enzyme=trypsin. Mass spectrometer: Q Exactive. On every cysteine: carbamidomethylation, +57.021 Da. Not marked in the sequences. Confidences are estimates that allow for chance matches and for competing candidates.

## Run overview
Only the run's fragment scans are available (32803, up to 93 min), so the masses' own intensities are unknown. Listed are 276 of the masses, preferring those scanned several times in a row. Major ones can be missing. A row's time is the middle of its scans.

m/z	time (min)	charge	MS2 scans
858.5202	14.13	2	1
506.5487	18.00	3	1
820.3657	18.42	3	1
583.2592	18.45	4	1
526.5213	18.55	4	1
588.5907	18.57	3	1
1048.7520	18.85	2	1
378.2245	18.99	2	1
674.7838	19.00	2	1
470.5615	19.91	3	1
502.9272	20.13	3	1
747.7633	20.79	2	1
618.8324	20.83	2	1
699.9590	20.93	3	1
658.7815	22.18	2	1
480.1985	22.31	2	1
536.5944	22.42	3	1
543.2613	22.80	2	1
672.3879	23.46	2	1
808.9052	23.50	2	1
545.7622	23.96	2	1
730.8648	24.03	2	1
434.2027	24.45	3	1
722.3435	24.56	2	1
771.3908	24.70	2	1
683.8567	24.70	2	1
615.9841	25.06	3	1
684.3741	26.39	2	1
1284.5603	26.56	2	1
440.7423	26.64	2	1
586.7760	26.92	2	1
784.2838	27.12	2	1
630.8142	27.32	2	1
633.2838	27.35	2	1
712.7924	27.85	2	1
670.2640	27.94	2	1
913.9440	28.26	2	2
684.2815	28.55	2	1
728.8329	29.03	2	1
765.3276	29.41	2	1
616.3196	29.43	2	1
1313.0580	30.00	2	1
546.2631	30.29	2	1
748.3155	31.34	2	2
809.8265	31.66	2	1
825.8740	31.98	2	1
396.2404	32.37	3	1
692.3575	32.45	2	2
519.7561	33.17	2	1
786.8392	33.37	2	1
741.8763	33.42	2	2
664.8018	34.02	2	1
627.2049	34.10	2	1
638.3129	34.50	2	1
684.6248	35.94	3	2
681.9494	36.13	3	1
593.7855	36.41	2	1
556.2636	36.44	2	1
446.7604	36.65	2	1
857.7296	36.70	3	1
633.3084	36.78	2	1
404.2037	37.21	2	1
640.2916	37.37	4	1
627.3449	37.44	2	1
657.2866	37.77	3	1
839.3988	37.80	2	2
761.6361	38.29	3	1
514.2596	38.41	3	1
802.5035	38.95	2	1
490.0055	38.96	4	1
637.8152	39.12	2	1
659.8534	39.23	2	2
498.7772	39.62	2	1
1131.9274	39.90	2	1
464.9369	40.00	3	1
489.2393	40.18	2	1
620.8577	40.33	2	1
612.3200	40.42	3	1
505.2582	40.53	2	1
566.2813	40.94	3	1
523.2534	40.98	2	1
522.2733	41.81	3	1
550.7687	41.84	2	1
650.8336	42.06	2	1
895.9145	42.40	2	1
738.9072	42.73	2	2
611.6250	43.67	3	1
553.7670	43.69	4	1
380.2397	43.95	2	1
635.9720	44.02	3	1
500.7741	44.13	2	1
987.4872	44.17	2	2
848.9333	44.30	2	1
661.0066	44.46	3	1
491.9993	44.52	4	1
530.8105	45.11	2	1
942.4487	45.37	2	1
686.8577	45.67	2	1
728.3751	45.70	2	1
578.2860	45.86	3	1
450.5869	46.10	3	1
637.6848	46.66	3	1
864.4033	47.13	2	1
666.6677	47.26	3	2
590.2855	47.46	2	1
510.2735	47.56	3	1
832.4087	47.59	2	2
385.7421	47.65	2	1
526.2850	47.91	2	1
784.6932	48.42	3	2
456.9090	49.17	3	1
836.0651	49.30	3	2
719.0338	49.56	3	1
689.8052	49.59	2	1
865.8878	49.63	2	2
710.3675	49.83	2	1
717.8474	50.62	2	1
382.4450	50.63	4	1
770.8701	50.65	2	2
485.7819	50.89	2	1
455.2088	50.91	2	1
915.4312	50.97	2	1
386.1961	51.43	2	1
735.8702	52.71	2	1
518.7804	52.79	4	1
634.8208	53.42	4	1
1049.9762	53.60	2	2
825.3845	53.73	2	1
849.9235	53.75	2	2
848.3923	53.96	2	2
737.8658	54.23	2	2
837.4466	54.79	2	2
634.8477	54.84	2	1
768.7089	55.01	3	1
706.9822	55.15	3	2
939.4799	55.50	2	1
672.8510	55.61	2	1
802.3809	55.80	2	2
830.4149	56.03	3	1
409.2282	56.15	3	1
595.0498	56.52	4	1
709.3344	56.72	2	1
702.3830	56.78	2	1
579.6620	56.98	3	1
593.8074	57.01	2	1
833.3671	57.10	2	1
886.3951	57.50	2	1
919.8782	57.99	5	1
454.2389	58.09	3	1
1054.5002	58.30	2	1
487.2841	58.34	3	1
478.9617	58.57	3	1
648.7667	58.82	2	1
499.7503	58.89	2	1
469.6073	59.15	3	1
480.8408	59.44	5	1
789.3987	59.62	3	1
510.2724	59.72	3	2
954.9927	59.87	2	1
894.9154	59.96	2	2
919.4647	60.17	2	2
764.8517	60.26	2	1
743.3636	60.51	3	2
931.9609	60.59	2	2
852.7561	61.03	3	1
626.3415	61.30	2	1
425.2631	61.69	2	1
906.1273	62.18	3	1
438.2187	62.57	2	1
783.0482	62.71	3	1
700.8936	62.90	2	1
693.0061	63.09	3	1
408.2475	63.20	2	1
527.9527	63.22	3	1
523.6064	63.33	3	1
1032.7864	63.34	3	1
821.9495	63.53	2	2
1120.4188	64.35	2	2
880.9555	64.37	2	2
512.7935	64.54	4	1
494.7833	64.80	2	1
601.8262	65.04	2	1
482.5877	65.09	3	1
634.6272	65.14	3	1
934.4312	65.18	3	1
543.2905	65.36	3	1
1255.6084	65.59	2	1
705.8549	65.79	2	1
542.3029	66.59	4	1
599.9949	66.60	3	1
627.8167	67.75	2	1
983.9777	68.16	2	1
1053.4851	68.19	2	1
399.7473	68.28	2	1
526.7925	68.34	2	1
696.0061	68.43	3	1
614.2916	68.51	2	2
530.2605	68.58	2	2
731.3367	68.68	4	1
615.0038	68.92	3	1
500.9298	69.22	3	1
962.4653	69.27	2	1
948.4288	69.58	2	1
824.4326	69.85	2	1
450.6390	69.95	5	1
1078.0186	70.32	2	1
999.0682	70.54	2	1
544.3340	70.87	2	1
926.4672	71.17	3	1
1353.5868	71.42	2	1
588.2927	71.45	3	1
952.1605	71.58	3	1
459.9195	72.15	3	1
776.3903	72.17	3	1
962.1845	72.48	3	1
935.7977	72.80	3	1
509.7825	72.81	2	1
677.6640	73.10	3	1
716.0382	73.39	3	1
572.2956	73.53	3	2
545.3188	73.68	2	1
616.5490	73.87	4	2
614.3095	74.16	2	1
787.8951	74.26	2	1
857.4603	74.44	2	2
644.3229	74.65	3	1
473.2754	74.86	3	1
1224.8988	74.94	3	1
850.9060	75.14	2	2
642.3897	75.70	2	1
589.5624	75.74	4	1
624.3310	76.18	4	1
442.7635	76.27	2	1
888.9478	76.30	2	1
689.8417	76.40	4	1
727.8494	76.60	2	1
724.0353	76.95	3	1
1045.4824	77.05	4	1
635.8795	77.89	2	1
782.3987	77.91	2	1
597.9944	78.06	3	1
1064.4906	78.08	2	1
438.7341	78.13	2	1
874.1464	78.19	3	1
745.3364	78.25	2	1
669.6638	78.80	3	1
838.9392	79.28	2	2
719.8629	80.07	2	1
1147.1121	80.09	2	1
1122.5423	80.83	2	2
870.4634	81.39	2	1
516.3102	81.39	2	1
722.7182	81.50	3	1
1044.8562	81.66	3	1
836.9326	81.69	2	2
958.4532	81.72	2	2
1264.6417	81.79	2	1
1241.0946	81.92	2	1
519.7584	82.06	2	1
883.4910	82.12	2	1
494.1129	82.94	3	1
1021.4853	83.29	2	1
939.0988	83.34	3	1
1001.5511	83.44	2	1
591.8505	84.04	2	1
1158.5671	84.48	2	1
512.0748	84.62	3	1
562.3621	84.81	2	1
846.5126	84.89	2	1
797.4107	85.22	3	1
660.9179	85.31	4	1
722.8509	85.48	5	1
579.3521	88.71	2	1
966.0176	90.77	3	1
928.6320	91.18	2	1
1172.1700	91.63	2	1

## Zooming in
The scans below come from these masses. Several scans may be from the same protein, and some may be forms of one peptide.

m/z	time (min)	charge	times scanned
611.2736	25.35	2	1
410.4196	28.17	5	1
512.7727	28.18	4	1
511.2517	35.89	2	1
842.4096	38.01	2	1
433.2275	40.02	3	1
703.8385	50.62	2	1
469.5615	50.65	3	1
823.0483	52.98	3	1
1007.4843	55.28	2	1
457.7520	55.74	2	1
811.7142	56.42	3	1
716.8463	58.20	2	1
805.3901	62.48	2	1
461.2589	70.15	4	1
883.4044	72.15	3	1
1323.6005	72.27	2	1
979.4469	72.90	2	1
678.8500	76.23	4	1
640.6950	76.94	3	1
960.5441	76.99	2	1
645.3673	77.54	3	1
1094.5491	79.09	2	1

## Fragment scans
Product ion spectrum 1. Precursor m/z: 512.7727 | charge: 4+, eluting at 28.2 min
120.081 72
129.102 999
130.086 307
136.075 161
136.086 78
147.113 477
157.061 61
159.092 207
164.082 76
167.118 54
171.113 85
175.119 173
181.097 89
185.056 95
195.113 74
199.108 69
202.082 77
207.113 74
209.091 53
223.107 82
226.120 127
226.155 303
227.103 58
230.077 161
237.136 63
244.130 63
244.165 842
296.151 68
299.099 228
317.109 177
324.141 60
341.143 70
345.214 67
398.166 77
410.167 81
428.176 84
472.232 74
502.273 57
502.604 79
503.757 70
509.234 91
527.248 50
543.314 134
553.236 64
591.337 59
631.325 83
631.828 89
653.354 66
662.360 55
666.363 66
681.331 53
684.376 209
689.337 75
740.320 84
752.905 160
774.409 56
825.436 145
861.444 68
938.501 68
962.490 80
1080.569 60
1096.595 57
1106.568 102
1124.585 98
Candidate: KDNSVHWERPQKPTTPK
ID confidence: 0.99
Interpreted peaks: y1 (147.11), y2 (244.17), y3 (345.21), y5 (543.31), y10++ (591.34), y11++ (684.38), y12++ (752.91), y12+++ (502.27), b2 (244.13), b4++ (223.11), b6 (681.33), b11++ (689.34), y1-H2O (129.10), y1-NH3 (130.09), y2-H2O (226.16), b2-H2O (226.12), b2-NH3 (227.10), b3-NH3 (341.14), b4-NH3 (428.18), b5-NH3 (527.25), internal-DNS-H2O (299.10), internal-DNS (317.11), internal-WER (472.23), W immonium (159.09), y12+++ isotope (502.60)

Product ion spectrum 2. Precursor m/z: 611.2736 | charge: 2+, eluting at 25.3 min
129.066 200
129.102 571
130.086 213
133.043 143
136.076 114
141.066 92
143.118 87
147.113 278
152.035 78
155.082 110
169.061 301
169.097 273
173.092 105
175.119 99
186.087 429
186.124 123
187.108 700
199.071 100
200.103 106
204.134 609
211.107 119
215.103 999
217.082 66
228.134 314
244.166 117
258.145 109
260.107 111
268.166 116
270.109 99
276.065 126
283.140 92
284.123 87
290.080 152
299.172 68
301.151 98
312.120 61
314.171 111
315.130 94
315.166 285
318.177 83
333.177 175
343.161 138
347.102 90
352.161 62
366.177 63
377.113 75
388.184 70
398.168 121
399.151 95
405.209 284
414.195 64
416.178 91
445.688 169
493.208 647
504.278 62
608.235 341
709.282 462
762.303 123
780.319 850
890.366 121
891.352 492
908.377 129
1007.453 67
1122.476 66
Candidate: VDVQATDCEGK
ID confidence: 0.99
Interpreted peaks: y1 (147.11), y2 (204.13), y3 (333.18), y4 (493.21), y5 (608.24), y6 (709.28), y7 (780.32), y8 (908.38), y9 (1007.45), y10 (1122.48), b2 (215.10), b3 (314.17), y1-H2O (129.10), y1-NH3 (130.09), y2-H2O (186.12), y3-H2O (315.17), y7-H2O (762.30), y8-H2O (890.37), y8-NH3 (891.35), y8-H2O++ (445.69), a2 (187.11), internal-AT-H2O (155.08), internal-AT (173.09), internal-TD-H2O (199.07), internal-QA (200.10), internal-TD (217.08), internal-VQ (228.13), internal-DC (276.07), internal-QAT-H2O (283.14), internal-CE (290.08), internal-VQA (299.17), internal-QAT (301.15), internal-DVQ (343.16), internal-CEG (347.10), internal-TDC (377.11), internal-DVQA (414.20), internal-QATD (416.18), C(cam) immonium (133.04)

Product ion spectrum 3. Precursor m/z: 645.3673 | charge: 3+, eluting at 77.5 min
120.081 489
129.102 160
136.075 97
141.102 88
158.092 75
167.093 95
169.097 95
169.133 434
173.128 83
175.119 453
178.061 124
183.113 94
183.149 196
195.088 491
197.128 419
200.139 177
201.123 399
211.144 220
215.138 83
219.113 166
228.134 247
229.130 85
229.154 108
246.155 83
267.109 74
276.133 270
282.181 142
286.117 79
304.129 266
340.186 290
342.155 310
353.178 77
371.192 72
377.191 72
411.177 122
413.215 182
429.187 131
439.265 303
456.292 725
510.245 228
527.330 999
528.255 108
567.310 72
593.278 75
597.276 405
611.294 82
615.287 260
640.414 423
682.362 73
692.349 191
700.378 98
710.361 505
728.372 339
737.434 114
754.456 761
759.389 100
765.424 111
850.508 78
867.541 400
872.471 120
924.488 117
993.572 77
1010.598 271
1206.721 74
Candidate: GHFSVSIPVE[Methyl]LNIAPIAR
ID confidence: 0.90
Interpreted peaks: y1 (175.12), y2 (246.16), y4 (456.29), y5 (527.33), y6 (640.41), y7 (754.46), y8 (867.54), y9 (1010.60), y11 (1206.72), b2 (195.09), b3 (342.16), b4 (429.19), b5 (528.26), b6 (615.29), b7 (728.37), b8++ (413.22), b9 (924.49), y1-NH3 (158.09), y2-NH3 (229.13), y4-NH3 (439.27), y7-NH3 (737.43), y8-NH3 (850.51), y9-NH3 (993.57), b4-H2O (411.18), b5-H2O (510.25), b6-H2O (597.28), b7-H2O (710.36), a2 (167.09), a7 (700.38), internal-AP-CO (141.10), internal-AP (169.10), internal-PV-CO (169.13), internal-SI-CO (173.13), internal-SI-H2O (183.11), internal-IP-CO (183.15), internal-PV (197.13), internal-LN-CO (200.14), internal-SI (201.12), internal-IP (211.14), internal-LN (228.13), internal-IAP (282.18), internal-PVE[Methyl] (340.19), internal-E[Methyl]LN (371.19), internal-PVE[Methyl]LN (567.31), F immonium (120.08)

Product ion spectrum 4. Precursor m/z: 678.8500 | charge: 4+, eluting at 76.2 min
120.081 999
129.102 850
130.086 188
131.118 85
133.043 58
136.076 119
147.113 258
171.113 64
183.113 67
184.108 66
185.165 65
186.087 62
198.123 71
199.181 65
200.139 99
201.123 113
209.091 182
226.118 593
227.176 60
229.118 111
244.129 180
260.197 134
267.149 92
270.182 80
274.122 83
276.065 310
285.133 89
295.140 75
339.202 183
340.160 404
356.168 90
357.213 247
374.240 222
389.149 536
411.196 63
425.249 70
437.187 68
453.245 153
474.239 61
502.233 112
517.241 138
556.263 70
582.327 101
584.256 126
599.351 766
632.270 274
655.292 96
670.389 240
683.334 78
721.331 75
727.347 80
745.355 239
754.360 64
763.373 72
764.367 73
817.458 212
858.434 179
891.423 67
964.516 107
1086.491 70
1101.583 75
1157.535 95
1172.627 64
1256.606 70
Candidate: DKLCDLLVANNHFAHFFAPQNLK
ID confidence: 0.99
Interpreted peaks: y1 (147.11), y2 (260.20), y3 (374.24), y5 (599.35), y6 (670.39), y7 (817.46), y8 (964.52), y9 (1101.58), y10 (1172.63), b2 (244.13), b3 (357.21), b4 (517.24), b5 (632.27), b6 (745.36), b7 (858.43), y1-H2O (129.10), y1-NH3 (130.09), y5-NH3 (582.33), b2-H2O (226.12), b3-H2O (339.20), b6-H2O (727.35), internal-VA (171.11), internal-AN (186.09), internal-LL-CO (199.18), internal-DL-CO (201.12), internal-LL (227.18), internal-DL (229.12), internal-LC (274.12), internal-CD (276.07), internal-HF (285.13), internal-PQN (340.16), internal-LCD (389.15), internal-APQN (411.20), internal-ANNH (437.19), internal-PQNL (453.25), internal-LCDL (502.23), F immonium (120.08), C(cam) immonium (133.04)

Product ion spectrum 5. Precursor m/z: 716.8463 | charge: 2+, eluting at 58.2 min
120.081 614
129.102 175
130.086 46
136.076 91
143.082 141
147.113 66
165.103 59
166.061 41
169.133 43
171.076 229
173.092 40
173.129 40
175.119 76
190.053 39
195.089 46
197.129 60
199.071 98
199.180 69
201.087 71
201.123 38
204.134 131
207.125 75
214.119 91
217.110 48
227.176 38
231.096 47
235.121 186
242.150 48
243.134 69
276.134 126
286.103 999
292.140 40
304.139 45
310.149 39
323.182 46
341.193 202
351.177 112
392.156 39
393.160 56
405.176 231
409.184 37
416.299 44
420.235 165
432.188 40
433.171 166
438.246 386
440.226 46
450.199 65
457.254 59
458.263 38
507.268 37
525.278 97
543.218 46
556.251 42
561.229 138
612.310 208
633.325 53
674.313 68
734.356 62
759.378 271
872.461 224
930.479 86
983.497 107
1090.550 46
Candidate: [Delta:H(2)C(2)]-SGDFQLFSSPHGK
ID confidence: 0.90
Interpreted peaks: y1 (147.11), y2 (204.13), y3 (341.19), y4 (438.25), y5 (525.28), y6 (612.31), y7 (759.38), y8 (872.46), b2 (171.08), b3 (286.10), b4 (433.17), b5 (561.23), b6 (674.31), y1-H2O (129.10), y1-NH3 (130.09), y3-H2O (323.18), y4-H2O (420.24), y5-H2O (507.27), y9-NH3 (983.50), b5-H2O (543.22), a2 (143.08), a4 (405.18), internal-HG (195.09), internal-PH-CO (207.13), internal-PH (235.12), internal-QL (242.15), internal-FQ (276.13), internal-PHG (292.14), internal-SSPH (409.18), F immonium (120.08)

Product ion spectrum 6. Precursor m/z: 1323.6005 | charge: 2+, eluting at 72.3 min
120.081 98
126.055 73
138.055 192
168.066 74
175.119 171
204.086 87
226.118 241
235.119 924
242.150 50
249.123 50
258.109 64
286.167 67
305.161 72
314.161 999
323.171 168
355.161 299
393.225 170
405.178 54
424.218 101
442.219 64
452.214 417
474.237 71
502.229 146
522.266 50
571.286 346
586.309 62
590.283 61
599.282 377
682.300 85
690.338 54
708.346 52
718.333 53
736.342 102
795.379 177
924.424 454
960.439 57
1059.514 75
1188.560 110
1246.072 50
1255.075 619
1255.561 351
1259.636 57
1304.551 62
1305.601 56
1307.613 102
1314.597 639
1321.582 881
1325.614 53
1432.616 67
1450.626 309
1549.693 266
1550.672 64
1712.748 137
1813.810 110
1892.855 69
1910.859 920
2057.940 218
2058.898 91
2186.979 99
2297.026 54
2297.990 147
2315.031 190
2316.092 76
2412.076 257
Candidate: HPPQEFPTYVEPANDEICEAFR
ID confidence: 0.99
Interpreted peaks: y1 (175.12), y3 (393.23), y4 (522.27), y5 (682.30), y6 (795.38), y7 (924.42), y11 (1321.58), y12 (1450.63), y13 (1549.69), y14 (1712.75), y15 (1813.81), y16 (1910.86), y17 (2057.94), y18 (2186.98), y19 (2315.03), y20 (2412.08), y21++ (1255.08), b2 (235.12), b6 (736.34), b11 (1325.61), y2-NH3 (305.16), y11-NH3 (1304.55), y12-H2O (1432.62), y16-H2O (1892.86), y19-H2O (2297.03), y19-NH3 (2297.99), y21-H2O++ (1246.07), b3-H2O (314.16), b4-H2O (442.22), b6-H2O (718.33), b11-H2O (1307.61), a6 (708.35), prec-H2O++ (1314.60), internal-PQ (226.12), internal-QE (258.11), internal-PPQ (323.17), internal-PQE (355.16), internal-QEF (405.18), internal-PPQE (452.21), internal-PQEF (502.23), internal-PTYVE (590.28), internal-PPQEF (599.28), F immonium (120.08)

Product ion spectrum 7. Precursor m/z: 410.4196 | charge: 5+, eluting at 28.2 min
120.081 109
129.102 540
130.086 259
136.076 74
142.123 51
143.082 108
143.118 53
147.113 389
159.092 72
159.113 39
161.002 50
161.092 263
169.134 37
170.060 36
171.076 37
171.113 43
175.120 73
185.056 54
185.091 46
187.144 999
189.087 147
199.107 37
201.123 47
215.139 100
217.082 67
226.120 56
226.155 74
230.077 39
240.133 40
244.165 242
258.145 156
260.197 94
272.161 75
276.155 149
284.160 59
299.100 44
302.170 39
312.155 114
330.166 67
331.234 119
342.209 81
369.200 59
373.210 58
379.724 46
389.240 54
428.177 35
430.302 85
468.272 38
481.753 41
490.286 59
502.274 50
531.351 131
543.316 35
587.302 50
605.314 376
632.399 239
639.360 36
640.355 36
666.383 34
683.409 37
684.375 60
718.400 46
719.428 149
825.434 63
The same neutral mass as scan 1, in a different charge state and at about the same time. Recurring here: scan 1's y1, y2, y5, y11++ and y12+++.
Candidate: KDNSVHWERPQKPTTPK
ID confidence: 0.90
Interpreted peaks: y1 (147.11), y2 (244.17), y5 (543.32), y5++ (272.16), y11++ (684.38), y12+++ (502.27), y1-H2O (129.10), y1-NH3 (130.09), y2-H2O (226.16), b2-H2O (226.12), b3-NH3++ (171.08), b4-NH3 (428.18), W immonium (159.09)

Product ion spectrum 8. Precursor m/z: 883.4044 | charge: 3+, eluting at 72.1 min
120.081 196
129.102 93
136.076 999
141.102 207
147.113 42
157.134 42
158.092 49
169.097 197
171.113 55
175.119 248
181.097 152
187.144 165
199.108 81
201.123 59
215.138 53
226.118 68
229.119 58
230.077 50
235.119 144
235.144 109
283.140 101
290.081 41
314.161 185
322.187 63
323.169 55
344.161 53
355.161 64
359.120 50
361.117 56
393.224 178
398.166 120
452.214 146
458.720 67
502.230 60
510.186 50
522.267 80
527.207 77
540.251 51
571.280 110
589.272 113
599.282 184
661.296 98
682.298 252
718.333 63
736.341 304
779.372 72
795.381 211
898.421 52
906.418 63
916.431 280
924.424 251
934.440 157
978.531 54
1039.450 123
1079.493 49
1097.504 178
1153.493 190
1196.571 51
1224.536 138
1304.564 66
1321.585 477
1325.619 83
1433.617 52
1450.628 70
Candidate: HPPQEFPTYVEPANDEICEAFR via the M+2 peak
ID confidence: 0.99
Interpreted peaks: y1 (175.12), y2 (322.19), y3 (393.22), y4 (522.27), y5 (682.30), y6 (795.38), y7 (924.42), y8 (1039.45), y9 (1153.49), y10 (1224.54), y11 (1321.59), y11++ (661.30), y12 (1450.63), b2 (235.12), b5 (589.27), b6 (736.34), b8 (934.44), b9 (1097.50), b10 (1196.57), b11 (1325.62), y1-NH3 (158.09), y7-H2O (906.42), y11-NH3 (1304.56), b3-H2O (314.16), b6-H2O (718.33), b8-H2O (916.43), b8-H2O++ (458.72), b9-H2O (1079.49), b9-H2O++ (540.25), internal-PA-CO (141.10), internal-PA (169.10), internal-PT-CO (171.11), internal-PT-H2O (181.10), internal-PT (199.11), internal-VE-CO (201.12), internal-PQ (226.12), internal-VE (229.12), internal-ND (230.08), internal-PAN (283.14), internal-CE (290.08), internal-PPQ (323.17), internal-PQE (355.16), internal-NDE (359.12), internal-CEA (361.12), internal-PAND (398.17), internal-PPQE (452.21), internal-PQEF (502.23), internal-PANDE (527.21), internal-PPQEF (599.28), F immonium (120.08), Y immonium (136.08)

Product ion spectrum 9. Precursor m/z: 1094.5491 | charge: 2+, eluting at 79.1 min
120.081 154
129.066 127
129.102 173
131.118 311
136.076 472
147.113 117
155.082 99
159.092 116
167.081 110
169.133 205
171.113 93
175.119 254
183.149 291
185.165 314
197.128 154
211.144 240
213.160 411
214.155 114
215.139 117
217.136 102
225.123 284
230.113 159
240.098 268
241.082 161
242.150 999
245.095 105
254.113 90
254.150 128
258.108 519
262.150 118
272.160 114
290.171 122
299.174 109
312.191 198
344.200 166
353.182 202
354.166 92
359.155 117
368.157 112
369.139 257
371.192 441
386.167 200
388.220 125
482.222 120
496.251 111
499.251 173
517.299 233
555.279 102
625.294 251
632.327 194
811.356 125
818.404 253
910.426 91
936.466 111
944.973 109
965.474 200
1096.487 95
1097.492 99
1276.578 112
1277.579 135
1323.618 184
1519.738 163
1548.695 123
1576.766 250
Candidate: LQEQLGPVTQEFWDNLE[Methyl]K
ID confidence: 0.90
Interpreted peaks: y1 (147.11), y2 (290.17), y4 (517.30), y5 (632.33), y6 (818.40), y7 (965.47), y10 (1323.62), y12 (1519.74), y13 (1576.77), b2 (242.15), b3 (371.19), b4 (499.25), y1-H2O (129.10), y2-H2O (272.16), b2-NH3 (225.12), b3-H2O (353.18), b3-NH3 (354.17), b4-NH3 (482.22), a2 (214.16), internal-GPV (254.15), internal-TQE (359.16), internal-QEQ-H2O (368.16), internal-QEQ (386.17), internal-PVTQE (555.28), F immonium (120.08), W immonium (159.09)

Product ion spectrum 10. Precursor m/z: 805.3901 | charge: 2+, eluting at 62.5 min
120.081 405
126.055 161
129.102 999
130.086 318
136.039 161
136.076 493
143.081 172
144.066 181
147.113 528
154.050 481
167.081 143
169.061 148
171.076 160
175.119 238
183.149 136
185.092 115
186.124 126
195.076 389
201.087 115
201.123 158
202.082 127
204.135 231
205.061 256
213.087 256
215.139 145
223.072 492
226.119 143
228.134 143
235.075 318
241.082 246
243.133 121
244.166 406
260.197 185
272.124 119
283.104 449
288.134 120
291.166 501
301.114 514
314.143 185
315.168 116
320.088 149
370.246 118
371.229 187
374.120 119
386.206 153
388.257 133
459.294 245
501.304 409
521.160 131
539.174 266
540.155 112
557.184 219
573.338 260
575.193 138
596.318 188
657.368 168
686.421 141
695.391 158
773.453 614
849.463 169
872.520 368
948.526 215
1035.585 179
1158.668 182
Candidate: [Acetyl]-ESDNSYVSLNAQLK
ID confidence: 0.85
Next best: something else (confidence 0.15)
Interpreted peaks: y1 (147.11), y2 (260.20), y3 (388.26), y4 (459.29), y5 (573.34), y6 (686.42), y7 (773.45), y8 (872.52), y9 (1035.59), b3 (374.12), b5 (575.19), y1-H2O (129.10), y1-NH3 (130.09), y3-H2O (370.25), y3-NH3 (371.23), b2-H2O (241.08), b5-H2O (557.18), a1 (144.07), internal-SLN (315.17), internal-SLNA (386.21), Y immonium (136.08)

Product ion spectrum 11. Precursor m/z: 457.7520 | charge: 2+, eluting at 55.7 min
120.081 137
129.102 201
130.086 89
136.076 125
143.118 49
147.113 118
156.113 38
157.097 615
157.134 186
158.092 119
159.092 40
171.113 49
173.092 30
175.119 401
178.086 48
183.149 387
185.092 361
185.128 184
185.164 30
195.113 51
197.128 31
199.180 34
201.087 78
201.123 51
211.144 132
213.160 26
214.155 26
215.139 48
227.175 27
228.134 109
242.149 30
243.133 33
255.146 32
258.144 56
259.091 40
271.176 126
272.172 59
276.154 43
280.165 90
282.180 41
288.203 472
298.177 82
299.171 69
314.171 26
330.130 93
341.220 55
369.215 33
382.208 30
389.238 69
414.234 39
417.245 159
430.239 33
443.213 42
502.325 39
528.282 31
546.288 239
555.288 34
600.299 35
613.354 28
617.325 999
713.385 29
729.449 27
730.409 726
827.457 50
Candidate: SPLAEELR
ID confidence: 0.99
Interpreted peaks: y1 (175.12), y2 (288.20), y3 (417.25), y4 (546.29), y5 (617.33), y6 (730.41), y7 (827.46), y7++ (414.23), b2 (185.09), b3 (298.18), b4 (369.22), y1-NH3 (158.09), y2-NH3 (271.18), y4-H2O (528.28), y5-NH3 (600.30), y6-NH3 (713.39), b3-H2O (280.17), a2 (157.10), a4 (341.22), internal-LA-CO (157.13), internal-AE-CO (173.09), internal-PL-CO (183.15), internal-LA (185.13), internal-AE (201.09), internal-PL (211.14), internal-EL-CO (215.14), internal-EL (243.13), internal-EE (259.09), internal-PLA (282.18), internal-LAE (314.17), internal-AEE (330.13), internal-LAEE (443.21)

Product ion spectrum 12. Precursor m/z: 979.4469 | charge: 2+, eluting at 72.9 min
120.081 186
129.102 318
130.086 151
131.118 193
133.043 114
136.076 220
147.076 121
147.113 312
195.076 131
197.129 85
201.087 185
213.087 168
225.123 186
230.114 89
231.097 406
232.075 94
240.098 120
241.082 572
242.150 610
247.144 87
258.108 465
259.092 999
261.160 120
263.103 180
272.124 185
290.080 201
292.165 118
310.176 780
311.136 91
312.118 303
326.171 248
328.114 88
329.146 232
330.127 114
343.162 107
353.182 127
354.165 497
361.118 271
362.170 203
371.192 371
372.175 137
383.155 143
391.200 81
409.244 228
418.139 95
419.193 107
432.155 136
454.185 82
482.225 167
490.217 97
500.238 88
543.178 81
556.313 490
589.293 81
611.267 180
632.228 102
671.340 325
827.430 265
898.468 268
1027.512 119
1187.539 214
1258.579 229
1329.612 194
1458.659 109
Candidate: EELQEAACEAGVDFVYK
ID confidence: 0.99
Interpreted peaks: y1 (147.11), y2 (310.18), y3 (409.24), y4 (556.31), y5 (671.34), y7 (827.43), y8 (898.47), y9 (1027.51), y10 (1187.54), y11 (1258.58), y12 (1329.61), y13 (1458.66), b2 (259.09), b3 (372.18), b4 (500.24), y1-H2O (129.10), y1-NH3 (130.09), y2-H2O (292.17), b2-H2O (241.08), b3-H2O (354.17), b4-H2O (482.23), b5-H2O (611.27), a2 (231.10), internal-EA (201.09), internal-QE-CO (230.11), internal-AC (232.08), internal-QE-H2O (240.10), internal-LQ (242.15), internal-FV (247.14), internal-QE (258.11), internal-DF (263.10), internal-EAA (272.12), internal-CE (290.08), internal-QEA-H2O (311.14), internal-QEA (329.15), internal-AGVD (343.16), internal-ELQ-H2O (353.18), internal-ACE (361.12), internal-VDF (362.17), internal-ELQ (371.19), internal-CEAG (418.14), internal-GVDF (419.19), internal-EAAC (432.16), F immonium (120.08), C(cam) immonium (133.04), Y immonium (136.08)

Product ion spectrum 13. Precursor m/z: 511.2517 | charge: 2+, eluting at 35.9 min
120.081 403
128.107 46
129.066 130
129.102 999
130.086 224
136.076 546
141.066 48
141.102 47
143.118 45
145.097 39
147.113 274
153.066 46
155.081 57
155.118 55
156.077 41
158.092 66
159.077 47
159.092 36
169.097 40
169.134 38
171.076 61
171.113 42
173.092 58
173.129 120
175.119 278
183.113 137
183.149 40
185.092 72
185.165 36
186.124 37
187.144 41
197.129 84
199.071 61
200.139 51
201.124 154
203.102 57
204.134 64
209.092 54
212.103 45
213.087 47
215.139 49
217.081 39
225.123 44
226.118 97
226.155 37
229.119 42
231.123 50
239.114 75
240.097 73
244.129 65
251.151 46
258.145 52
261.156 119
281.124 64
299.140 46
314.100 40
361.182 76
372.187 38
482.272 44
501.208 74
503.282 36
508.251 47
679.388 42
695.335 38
Candidate: QQFDLENK
ID confidence: 0.70
Next best: something else (confidence 0.30)
Interpreted peaks: y1 (147.11), y2 (261.16), y4 (503.28), y1-H2O (129.10), y1-NH3 (130.09), y2-NH3 (244.13), y3-H2O (372.19), b2-H2O (239.11), b2-NH3 (240.10), b4-H2O (501.21), F immonium (120.08)

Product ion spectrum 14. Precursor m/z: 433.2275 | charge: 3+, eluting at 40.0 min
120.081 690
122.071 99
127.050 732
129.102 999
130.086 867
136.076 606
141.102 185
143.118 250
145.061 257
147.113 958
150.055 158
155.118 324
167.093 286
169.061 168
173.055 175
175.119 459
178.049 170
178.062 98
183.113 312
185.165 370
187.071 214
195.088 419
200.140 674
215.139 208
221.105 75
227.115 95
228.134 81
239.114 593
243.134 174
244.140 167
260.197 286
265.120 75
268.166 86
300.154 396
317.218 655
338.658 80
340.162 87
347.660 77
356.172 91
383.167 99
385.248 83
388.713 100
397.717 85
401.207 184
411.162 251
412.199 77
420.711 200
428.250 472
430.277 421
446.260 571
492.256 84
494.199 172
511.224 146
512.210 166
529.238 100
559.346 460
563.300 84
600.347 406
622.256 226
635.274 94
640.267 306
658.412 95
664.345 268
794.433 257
Candidate: GDTHTQVLEGLK
ID confidence: 0.90
Interpreted peaks: y1 (147.11), y2 (260.20), y3 (317.22), y4 (446.26), y5 (559.35), y6 (658.41), b2 (173.06), b4 (411.16), b5 (512.21), b6 (640.27), y1-H2O (129.10), y1-NH3 (130.09), y4-H2O (428.25), b5-H2O (494.20), b6-H2O (622.26), a2 (145.06), a4 (383.17), internal-LEG (300.15), internal-THT (340.16)

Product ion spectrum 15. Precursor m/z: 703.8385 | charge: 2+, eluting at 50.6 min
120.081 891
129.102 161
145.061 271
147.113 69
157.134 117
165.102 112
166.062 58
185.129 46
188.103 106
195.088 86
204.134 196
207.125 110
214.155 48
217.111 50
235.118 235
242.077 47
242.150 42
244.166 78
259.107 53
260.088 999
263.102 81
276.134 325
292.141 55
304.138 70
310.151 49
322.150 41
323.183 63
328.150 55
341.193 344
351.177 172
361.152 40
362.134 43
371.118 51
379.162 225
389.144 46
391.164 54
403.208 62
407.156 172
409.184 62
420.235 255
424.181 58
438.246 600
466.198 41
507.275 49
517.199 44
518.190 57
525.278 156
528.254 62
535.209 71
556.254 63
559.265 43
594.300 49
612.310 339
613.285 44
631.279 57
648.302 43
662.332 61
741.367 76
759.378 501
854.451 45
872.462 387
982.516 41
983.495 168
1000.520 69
Against scan 5, the neutral mass is about 26.02 Da lighter. Recurring here: that scan's y1, y2, y3, y4, y5, y6, y7 and y8. Shifted by that mass: scan 5's b2 to 145.06, b3 to 260.09, b4 to 407.16, b5 to 535.21, b6 to 648.30.
Candidate: SGDFQLFSSPHGK
ID confidence: 0.99
Interpreted peaks: y1 (147.11), y2 (204.13), y3 (341.19), y4 (438.25), y5 (525.28), y6 (612.31), y7 (759.38), y8 (872.46), y9 (1000.52), b2 (145.06), b3 (260.09), b4 (407.16), b5 (535.21), b6 (648.30), y1-H2O (129.10), y3-H2O (323.18), y4-H2O (420.24), y6-H2O (594.30), y7-H2O (741.37), y8-H2O (854.45), y9-H2O (982.52), y9-NH3 (983.50), b3-H2O (242.08), b4-H2O (389.14), b5-H2O (517.20), b5-NH3 (518.19), b6-NH3 (631.28), a4 (379.16), internal-HG (195.09), internal-PH-CO (207.13), internal-QL-CO (214.16), internal-PH (235.12), internal-QL (242.15), internal-DF (263.10), internal-FQ (276.13), internal-PHG (292.14), internal-SPH-H2O (304.14), internal-SPH (322.15), internal-DFQ (391.16), internal-SSPH (409.18), F immonium (120.08)

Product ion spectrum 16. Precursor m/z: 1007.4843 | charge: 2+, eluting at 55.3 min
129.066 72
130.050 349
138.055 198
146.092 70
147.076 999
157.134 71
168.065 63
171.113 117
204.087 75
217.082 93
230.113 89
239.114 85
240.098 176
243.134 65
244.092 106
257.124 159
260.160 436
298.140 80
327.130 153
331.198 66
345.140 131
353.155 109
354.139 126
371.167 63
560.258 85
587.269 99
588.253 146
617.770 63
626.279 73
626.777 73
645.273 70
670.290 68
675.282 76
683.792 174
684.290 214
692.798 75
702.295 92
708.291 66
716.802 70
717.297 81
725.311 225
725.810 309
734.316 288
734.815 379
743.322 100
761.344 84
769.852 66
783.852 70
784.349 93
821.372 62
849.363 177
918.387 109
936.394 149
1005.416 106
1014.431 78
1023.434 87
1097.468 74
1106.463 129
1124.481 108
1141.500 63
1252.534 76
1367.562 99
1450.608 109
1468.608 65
Candidate: QQNPHGGFSSTQDTVVALQ
ID confidence: 0.90
Interpreted peaks: y1 (147.08), y2 (260.16), y3 (331.20), b2 (257.12), b3 (371.17), b11 (1141.50), b13++ (692.80), b14++ (743.32), y1-H2O (129.07), y1-NH3 (130.05), y2-NH3 (243.13), b2-H2O (239.11), b2-NH3 (240.10), b3-H2O (353.16), b3-NH3 (354.14), b5-H2O (587.27), b5-NH3 (588.25), b6-NH3 (645.27), b7-NH3 (702.30), b8-NH3 (849.36), b9-NH3 (936.39), b10-NH3 (1023.43), b11-NH3 (1124.48), b12-NH3 (1252.53), b12-H2O++ (626.28), b12-NH3++ (626.78), b13-NH3 (1367.56), b13-H2O++ (683.79), b13-NH3++ (684.29), b14-NH3 (1468.61), b14-H2O++ (734.32), b14-NH3++ (734.82), b15-H2O++ (783.85), b15-NH3++ (784.35), internal-VA (171.11), internal-DT (217.08), internal-TQ (230.11), internal-QD (244.09), internal-TQD-H2O (327.13), internal-TQD (345.14)

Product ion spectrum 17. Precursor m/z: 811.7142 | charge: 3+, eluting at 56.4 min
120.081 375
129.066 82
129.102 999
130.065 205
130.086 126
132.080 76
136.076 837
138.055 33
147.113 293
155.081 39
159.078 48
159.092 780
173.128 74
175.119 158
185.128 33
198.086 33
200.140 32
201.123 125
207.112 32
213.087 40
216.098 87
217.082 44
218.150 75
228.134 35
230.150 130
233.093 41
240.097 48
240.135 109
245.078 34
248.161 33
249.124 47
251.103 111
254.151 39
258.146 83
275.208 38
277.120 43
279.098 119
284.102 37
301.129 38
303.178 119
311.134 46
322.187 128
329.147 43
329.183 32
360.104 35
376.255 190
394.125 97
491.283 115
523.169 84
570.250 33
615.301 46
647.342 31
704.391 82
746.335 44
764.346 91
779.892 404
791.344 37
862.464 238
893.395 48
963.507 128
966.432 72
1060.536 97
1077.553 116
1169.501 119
Candidate: YDDEKIEFEWNTGTNVDTKK via the M+1 peak
ID confidence: 0.99
Interpreted peaks: y1 (147.11), y2 (275.21), y3 (376.26), y4 (491.28), y6 (704.39), y8 (862.46), y9 (963.51), y10 (1077.55), b2 (279.10), b3 (394.13), b4 (523.17), b6 (764.35), b7 (893.40), b9 (1169.50), y1-H2O (129.10), y1-NH3 (130.09), y10-NH3 (1060.54), b6-H2O (746.34), a2 (251.10), internal-TG (159.08), internal-NT-H2O (198.09), internal-NT (216.10), internal-DT (217.08), internal-TK (230.15), internal-EK-H2O (240.14), internal-DE (245.08), internal-EF-CO (249.12), internal-EK (258.15), internal-EF (277.12), internal-WN (301.13), internal-NVD (329.15), internal-DDE (360.10), F immonium (120.08), Y immonium (136.08), W immonium (159.09)

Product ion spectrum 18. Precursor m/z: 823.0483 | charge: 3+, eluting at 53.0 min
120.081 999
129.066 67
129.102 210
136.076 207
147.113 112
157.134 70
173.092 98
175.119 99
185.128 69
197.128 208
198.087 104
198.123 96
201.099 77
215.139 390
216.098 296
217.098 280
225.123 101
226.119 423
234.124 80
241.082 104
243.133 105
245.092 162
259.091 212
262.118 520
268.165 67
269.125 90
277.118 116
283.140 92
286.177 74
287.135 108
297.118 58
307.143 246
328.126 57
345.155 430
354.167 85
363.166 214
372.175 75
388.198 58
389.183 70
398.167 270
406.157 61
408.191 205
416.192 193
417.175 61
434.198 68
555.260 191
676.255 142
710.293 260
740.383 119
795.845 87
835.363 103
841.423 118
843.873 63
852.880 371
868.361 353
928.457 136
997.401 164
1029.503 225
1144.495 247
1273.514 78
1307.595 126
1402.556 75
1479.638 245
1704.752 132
Candidate: FNTAITNPQGDYDTSTGKFTCK via the M+1 peak
ID confidence: 0.99
Interpreted peaks: y1 (147.11), y2 (307.14), y3 (408.19), y4 (555.26), y7 (841.42), y8 (928.46), y9 (1029.50), y11 (1307.60), y13 (1479.64), y15 (1704.75), y15++ (852.88), b2 (262.12), b3 (363.17), y1-H2O (129.10), y4-H2O++ (269.13), y14-NH3++ (795.85), y15-H2O++ (843.87), b2-NH3 (245.09), b3-H2O (345.16), b4-H2O (416.19), b4-NH3 (417.18), a2 (234.12), internal-AI-CO (157.13), internal-TA (173.09), internal-AI (185.13), internal-IT-H2O (197.13), internal-NT-H2O (198.09), internal-PQ-CO (198.12), internal-IT (215.14), internal-NT (216.10), internal-PQ (226.12), internal-TAI-H2O (268.17), internal-PQG (283.14), internal-TAI (286.18), internal-NTA (287.14), internal-PQGD (398.17), internal-PQGDYD (676.26), F immonium (120.08), Y immonium (136.08)

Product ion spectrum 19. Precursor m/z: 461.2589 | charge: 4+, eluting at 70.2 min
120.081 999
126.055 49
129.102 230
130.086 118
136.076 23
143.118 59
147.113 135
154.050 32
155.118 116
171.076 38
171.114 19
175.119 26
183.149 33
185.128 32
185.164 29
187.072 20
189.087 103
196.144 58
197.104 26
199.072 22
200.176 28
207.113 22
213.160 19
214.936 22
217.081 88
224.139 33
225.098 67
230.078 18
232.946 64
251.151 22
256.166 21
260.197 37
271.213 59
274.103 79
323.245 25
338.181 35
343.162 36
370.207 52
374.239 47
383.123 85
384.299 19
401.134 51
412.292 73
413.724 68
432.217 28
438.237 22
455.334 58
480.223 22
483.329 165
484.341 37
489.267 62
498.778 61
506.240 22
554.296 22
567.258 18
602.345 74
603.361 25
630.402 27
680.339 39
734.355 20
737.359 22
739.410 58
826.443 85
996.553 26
Candidate: KVLAAFSEGLSHLDNLK
ID confidence: 0.99
Interpreted peaks: y1 (147.11), y2 (260.20), y3 (374.24), y4 (489.27), y5 (602.35), y6 (739.41), y6++ (370.21), y7 (826.44), y7++ (413.72), y9 (996.55), y9++ (498.78), b4 (412.29), b5 (483.33), b6 (630.40), y1-H2O (129.10), y1-NH3 (130.09), y10-H2O++ (554.30), b3-H2O (323.25), a2 (200.18), a4 (384.30), a5 (455.33), internal-GL-CO (143.12), internal-GL (171.11), internal-LA (185.13), internal-VL-CO (185.16), internal-EG (187.07), internal-SE-CO (189.09), internal-SH-CO (197.10), internal-SE-H2O (199.07), internal-VL (213.16), internal-SE (217.08), internal-SH (225.10), internal-DN (230.08), internal-HL (251.15), internal-LAA (256.17), internal-SEG (274.10), internal-LSH (338.18), internal-LDN (343.16), internal-HLDN (480.22), F immonium (120.08)

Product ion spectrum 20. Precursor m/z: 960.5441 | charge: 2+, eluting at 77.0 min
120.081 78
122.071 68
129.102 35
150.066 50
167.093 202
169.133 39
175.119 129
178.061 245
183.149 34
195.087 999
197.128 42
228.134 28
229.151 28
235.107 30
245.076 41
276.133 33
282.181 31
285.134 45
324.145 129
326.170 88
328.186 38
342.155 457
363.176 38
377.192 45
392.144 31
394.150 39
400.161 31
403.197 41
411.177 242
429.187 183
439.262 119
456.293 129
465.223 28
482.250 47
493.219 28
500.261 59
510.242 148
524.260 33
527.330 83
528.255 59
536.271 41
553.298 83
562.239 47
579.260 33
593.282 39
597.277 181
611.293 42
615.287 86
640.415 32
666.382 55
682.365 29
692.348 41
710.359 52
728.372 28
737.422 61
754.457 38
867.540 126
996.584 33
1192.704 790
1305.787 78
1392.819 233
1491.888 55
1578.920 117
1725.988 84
Against scan 3, the neutral mass is about 14.01 Da lighter. The peaks in common include that scan's b6, b7, y1, y4, y5, y6, y7 and y8. Shifted by that mass: that scan's y9 to 996.58, y11 to 1192.70.
Candidate: GHFSVSIPVELNIAPIAR
ID confidence: 0.90
Interpreted peaks: y1 (175.12), y4 (456.29), y5 (527.33), y6 (640.42), y7 (754.46), y8 (867.54), y9 (996.58), y11 (1192.70), y12 (1305.79), y13 (1392.82), y14 (1491.89), y15 (1578.92), y16 (1725.99), b2 (195.09), b3 (342.16), b4 (429.19), b5 (528.26), b6 (615.29), b7 (728.37), y4-NH3 (439.26), y7-NH3 (737.42), b3-H2O (324.15), b4-H2O (411.18), b5-H2O (510.24), b6-H2O (597.28), b7-H2O (710.36), a2 (167.09), a5 (500.26), internal-PV-CO (169.13), internal-PV (197.13), internal-LN (228.13), internal-FS (235.11), internal-IAP (282.18), internal-HF (285.13), internal-PVE (326.17), internal-PVELN (553.30), internal-PVELNI (666.38), F immonium (120.08)

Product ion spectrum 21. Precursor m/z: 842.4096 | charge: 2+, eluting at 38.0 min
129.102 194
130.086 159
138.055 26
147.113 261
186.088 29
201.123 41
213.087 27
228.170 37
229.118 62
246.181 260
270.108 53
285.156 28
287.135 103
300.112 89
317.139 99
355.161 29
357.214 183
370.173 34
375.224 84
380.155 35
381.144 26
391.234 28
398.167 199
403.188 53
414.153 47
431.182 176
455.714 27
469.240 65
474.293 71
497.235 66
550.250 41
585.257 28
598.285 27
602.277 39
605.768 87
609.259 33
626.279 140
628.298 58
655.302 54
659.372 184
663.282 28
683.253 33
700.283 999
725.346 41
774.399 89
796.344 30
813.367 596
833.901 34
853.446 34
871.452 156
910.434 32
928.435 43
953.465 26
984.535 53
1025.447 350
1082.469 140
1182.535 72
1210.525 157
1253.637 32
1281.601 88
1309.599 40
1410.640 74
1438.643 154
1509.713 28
Candidate: CRNPGDLPN[Deamidated]GQVEVK
ID confidence: 0.99
Interpreted peaks: y1 (147.11), y2 (246.18), y3 (375.22), y4 (474.29), y6 (659.37), y7 (774.40), y8 (871.45), y9 (984.54), y12 (1253.64), b2 (317.14), b3 (431.18), b5 (585.26), b6 (700.28), b7 (813.37), b8++ (455.71), b9 (1025.45), b10 (1082.47), b11 (1210.53), b11++ (605.77), b12 (1309.60), b12++ (655.30), b13 (1438.64), y1-H2O (129.10), y1-NH3 (130.09), y2-H2O (228.17), y3-H2O (357.21), y8-H2O (853.45), b2-NH3 (300.11), b3-NH3 (414.15), b6-NH3 (683.25), b7-NH3 (796.34), a3 (403.19), a11 (1182.54), a12 (1281.60), a13 (1410.64), prec-NH3++ (833.90), internal-GQ (186.09), internal-DL-CO (201.12), internal-PN[Deamidated] (213.09), internal-DL (229.12), internal-PGD (270.11), internal-GQV (285.16), internal-PN[Deamidated]GQ (398.17), internal-PN[Deamidated]GQV (497.24), internal-PN[Deamidated]GQVE (626.28)

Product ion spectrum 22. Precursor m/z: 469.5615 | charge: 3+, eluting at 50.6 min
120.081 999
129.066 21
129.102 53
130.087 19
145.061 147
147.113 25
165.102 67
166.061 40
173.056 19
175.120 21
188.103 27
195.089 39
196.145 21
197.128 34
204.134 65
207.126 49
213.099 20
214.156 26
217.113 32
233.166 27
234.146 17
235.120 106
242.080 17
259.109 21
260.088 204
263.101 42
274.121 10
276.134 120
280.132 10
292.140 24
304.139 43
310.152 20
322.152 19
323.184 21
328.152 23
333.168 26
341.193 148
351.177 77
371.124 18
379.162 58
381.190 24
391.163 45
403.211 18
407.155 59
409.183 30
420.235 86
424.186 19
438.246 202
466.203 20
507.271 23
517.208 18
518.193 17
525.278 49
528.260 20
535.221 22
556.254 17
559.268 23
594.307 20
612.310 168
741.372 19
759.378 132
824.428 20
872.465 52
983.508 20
Same neutral mass as scan 15, in a different charge state and at about the same time. Recurring here: that scan's y1, y2, y3, y4, y5, y6, y7 and y8.
Candidate: SGDFQLFSSPHGK
ID confidence: 0.99
Interpreted peaks: y1 (147.11), y2 (204.13), y3 (341.19), y4 (438.25), y5 (525.28), y6 (612.31), y7 (759.38), y8 (872.47), b2 (145.06), b3 (260.09), b4 (407.16), y1-H2O (129.10), y1-NH3 (130.09), y3-H2O (323.18), y4-H2O (420.24), y5-H2O (507.27), y7-H2O (741.37), b3-H2O (242.08), b5-H2O (517.21), b5-NH3 (518.19), a4 (379.16), internal-GD (173.06), internal-HG (195.09), internal-PH (235.12), internal-DF (263.10), internal-FQ (276.13), internal-PHG (292.14), internal-SPH-H2O (304.14), internal-SPH (322.15), internal-DFQ (391.16), internal-SSPH (409.18), F immonium (120.08)

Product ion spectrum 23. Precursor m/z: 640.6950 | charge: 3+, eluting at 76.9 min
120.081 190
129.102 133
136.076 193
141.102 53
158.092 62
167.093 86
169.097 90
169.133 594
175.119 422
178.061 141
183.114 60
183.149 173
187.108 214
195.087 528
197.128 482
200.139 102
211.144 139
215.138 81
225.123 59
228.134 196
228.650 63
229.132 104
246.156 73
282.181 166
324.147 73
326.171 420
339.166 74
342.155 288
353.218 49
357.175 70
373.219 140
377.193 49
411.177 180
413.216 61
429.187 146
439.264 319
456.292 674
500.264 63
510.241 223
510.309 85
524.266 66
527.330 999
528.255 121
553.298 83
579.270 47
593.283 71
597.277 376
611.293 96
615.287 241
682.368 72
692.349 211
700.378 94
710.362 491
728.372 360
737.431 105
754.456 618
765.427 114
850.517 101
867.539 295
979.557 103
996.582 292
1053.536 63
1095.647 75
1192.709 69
The same neutral mass as scan 20, in a different charge state and at about the same time. Recurring here: that scan's b7, y1, y4, y5, y7, y8, y9 and y11.
Candidate: GHFSVSIPVELNIAPIAR
ID confidence: 0.99
Interpreted peaks: y1 (175.12), y2 (246.16), y4 (456.29), y4++ (228.65), y5 (527.33), y7 (754.46), y8 (867.54), y9 (996.58), y10 (1095.65), y11 (1192.71), b2 (195.09), b3 (342.16), b4 (429.19), b5 (528.26), b6 (615.29), b7 (728.37), b8++ (413.22), b10 (1053.54), y1-NH3 (158.09), y2-NH3 (229.13), y4-NH3 (439.26), y7-NH3 (737.43), y8-NH3 (850.52), y9-NH3 (979.56), b3-H2O (324.15), b4-H2O (411.18), b5-H2O (510.24), b6-H2O (597.28), b7-H2O (710.36), a2 (167.09), a5 (500.26), a7 (700.38), internal-AP-CO (141.10), internal-AP (169.10), internal-PV-CO (169.13), internal-IP-CO (183.15), internal-SV (187.11), internal-PV (197.13), internal-LN-CO (200.14), internal-IP (211.14), internal-LN (228.13), internal-IAP (282.18), internal-PVE (326.17), internal-ELN-H2O (339.17), internal-APIA (353.22), internal-ELN (357.18), internal-PVELN (553.30), F immonium (120.08)

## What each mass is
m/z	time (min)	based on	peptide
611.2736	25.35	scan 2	VDVQATDCEGK
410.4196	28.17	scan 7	KDNSVHWERPQKPTTPK
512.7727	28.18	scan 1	KDNSVHWERPQKPTTPK
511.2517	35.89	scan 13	QQFDLENK (uncertain)
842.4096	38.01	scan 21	CRNPGDLPN[Deamidated]GQVEVK
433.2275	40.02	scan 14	GDTHTQVLEGLK
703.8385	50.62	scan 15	SGDFQLFSSPHGK
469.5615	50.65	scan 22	SGDFQLFSSPHGK
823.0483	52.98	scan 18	FNTAITNPQGDYDTSTGKFTCK via the M+1 peak
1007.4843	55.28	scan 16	QQNPHGGFSSTQDTVVALQ
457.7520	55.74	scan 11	SPLAEELR
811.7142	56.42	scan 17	YDDEKIEFEWNTGTNVDTKK via the M+1 peak
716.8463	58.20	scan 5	[Delta:H(2)C(2)]-SGDFQLFSSPHGK
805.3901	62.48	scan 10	[Acetyl]-ESDNSYVSLNAQLK
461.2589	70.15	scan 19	KVLAAFSEGLSHLDNLK
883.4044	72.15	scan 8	HPPQEFPTYVEPANDEICEAFR via the M+2 peak
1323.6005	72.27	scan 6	HPPQEFPTYVEPANDEICEAFR
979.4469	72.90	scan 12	EELQEAACEAGVDFVYK
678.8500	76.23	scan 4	DKLCDLLVANNHFAHFFAPQNLK
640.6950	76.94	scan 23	GHFSVSIPVELNIAPIAR
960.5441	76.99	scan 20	GHFSVSIPVELNIAPIAR
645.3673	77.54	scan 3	GHFSVSIPVE[Methyl]LNIAPIAR
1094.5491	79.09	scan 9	LQEQLGPVTQEFWDNLE[Methyl]K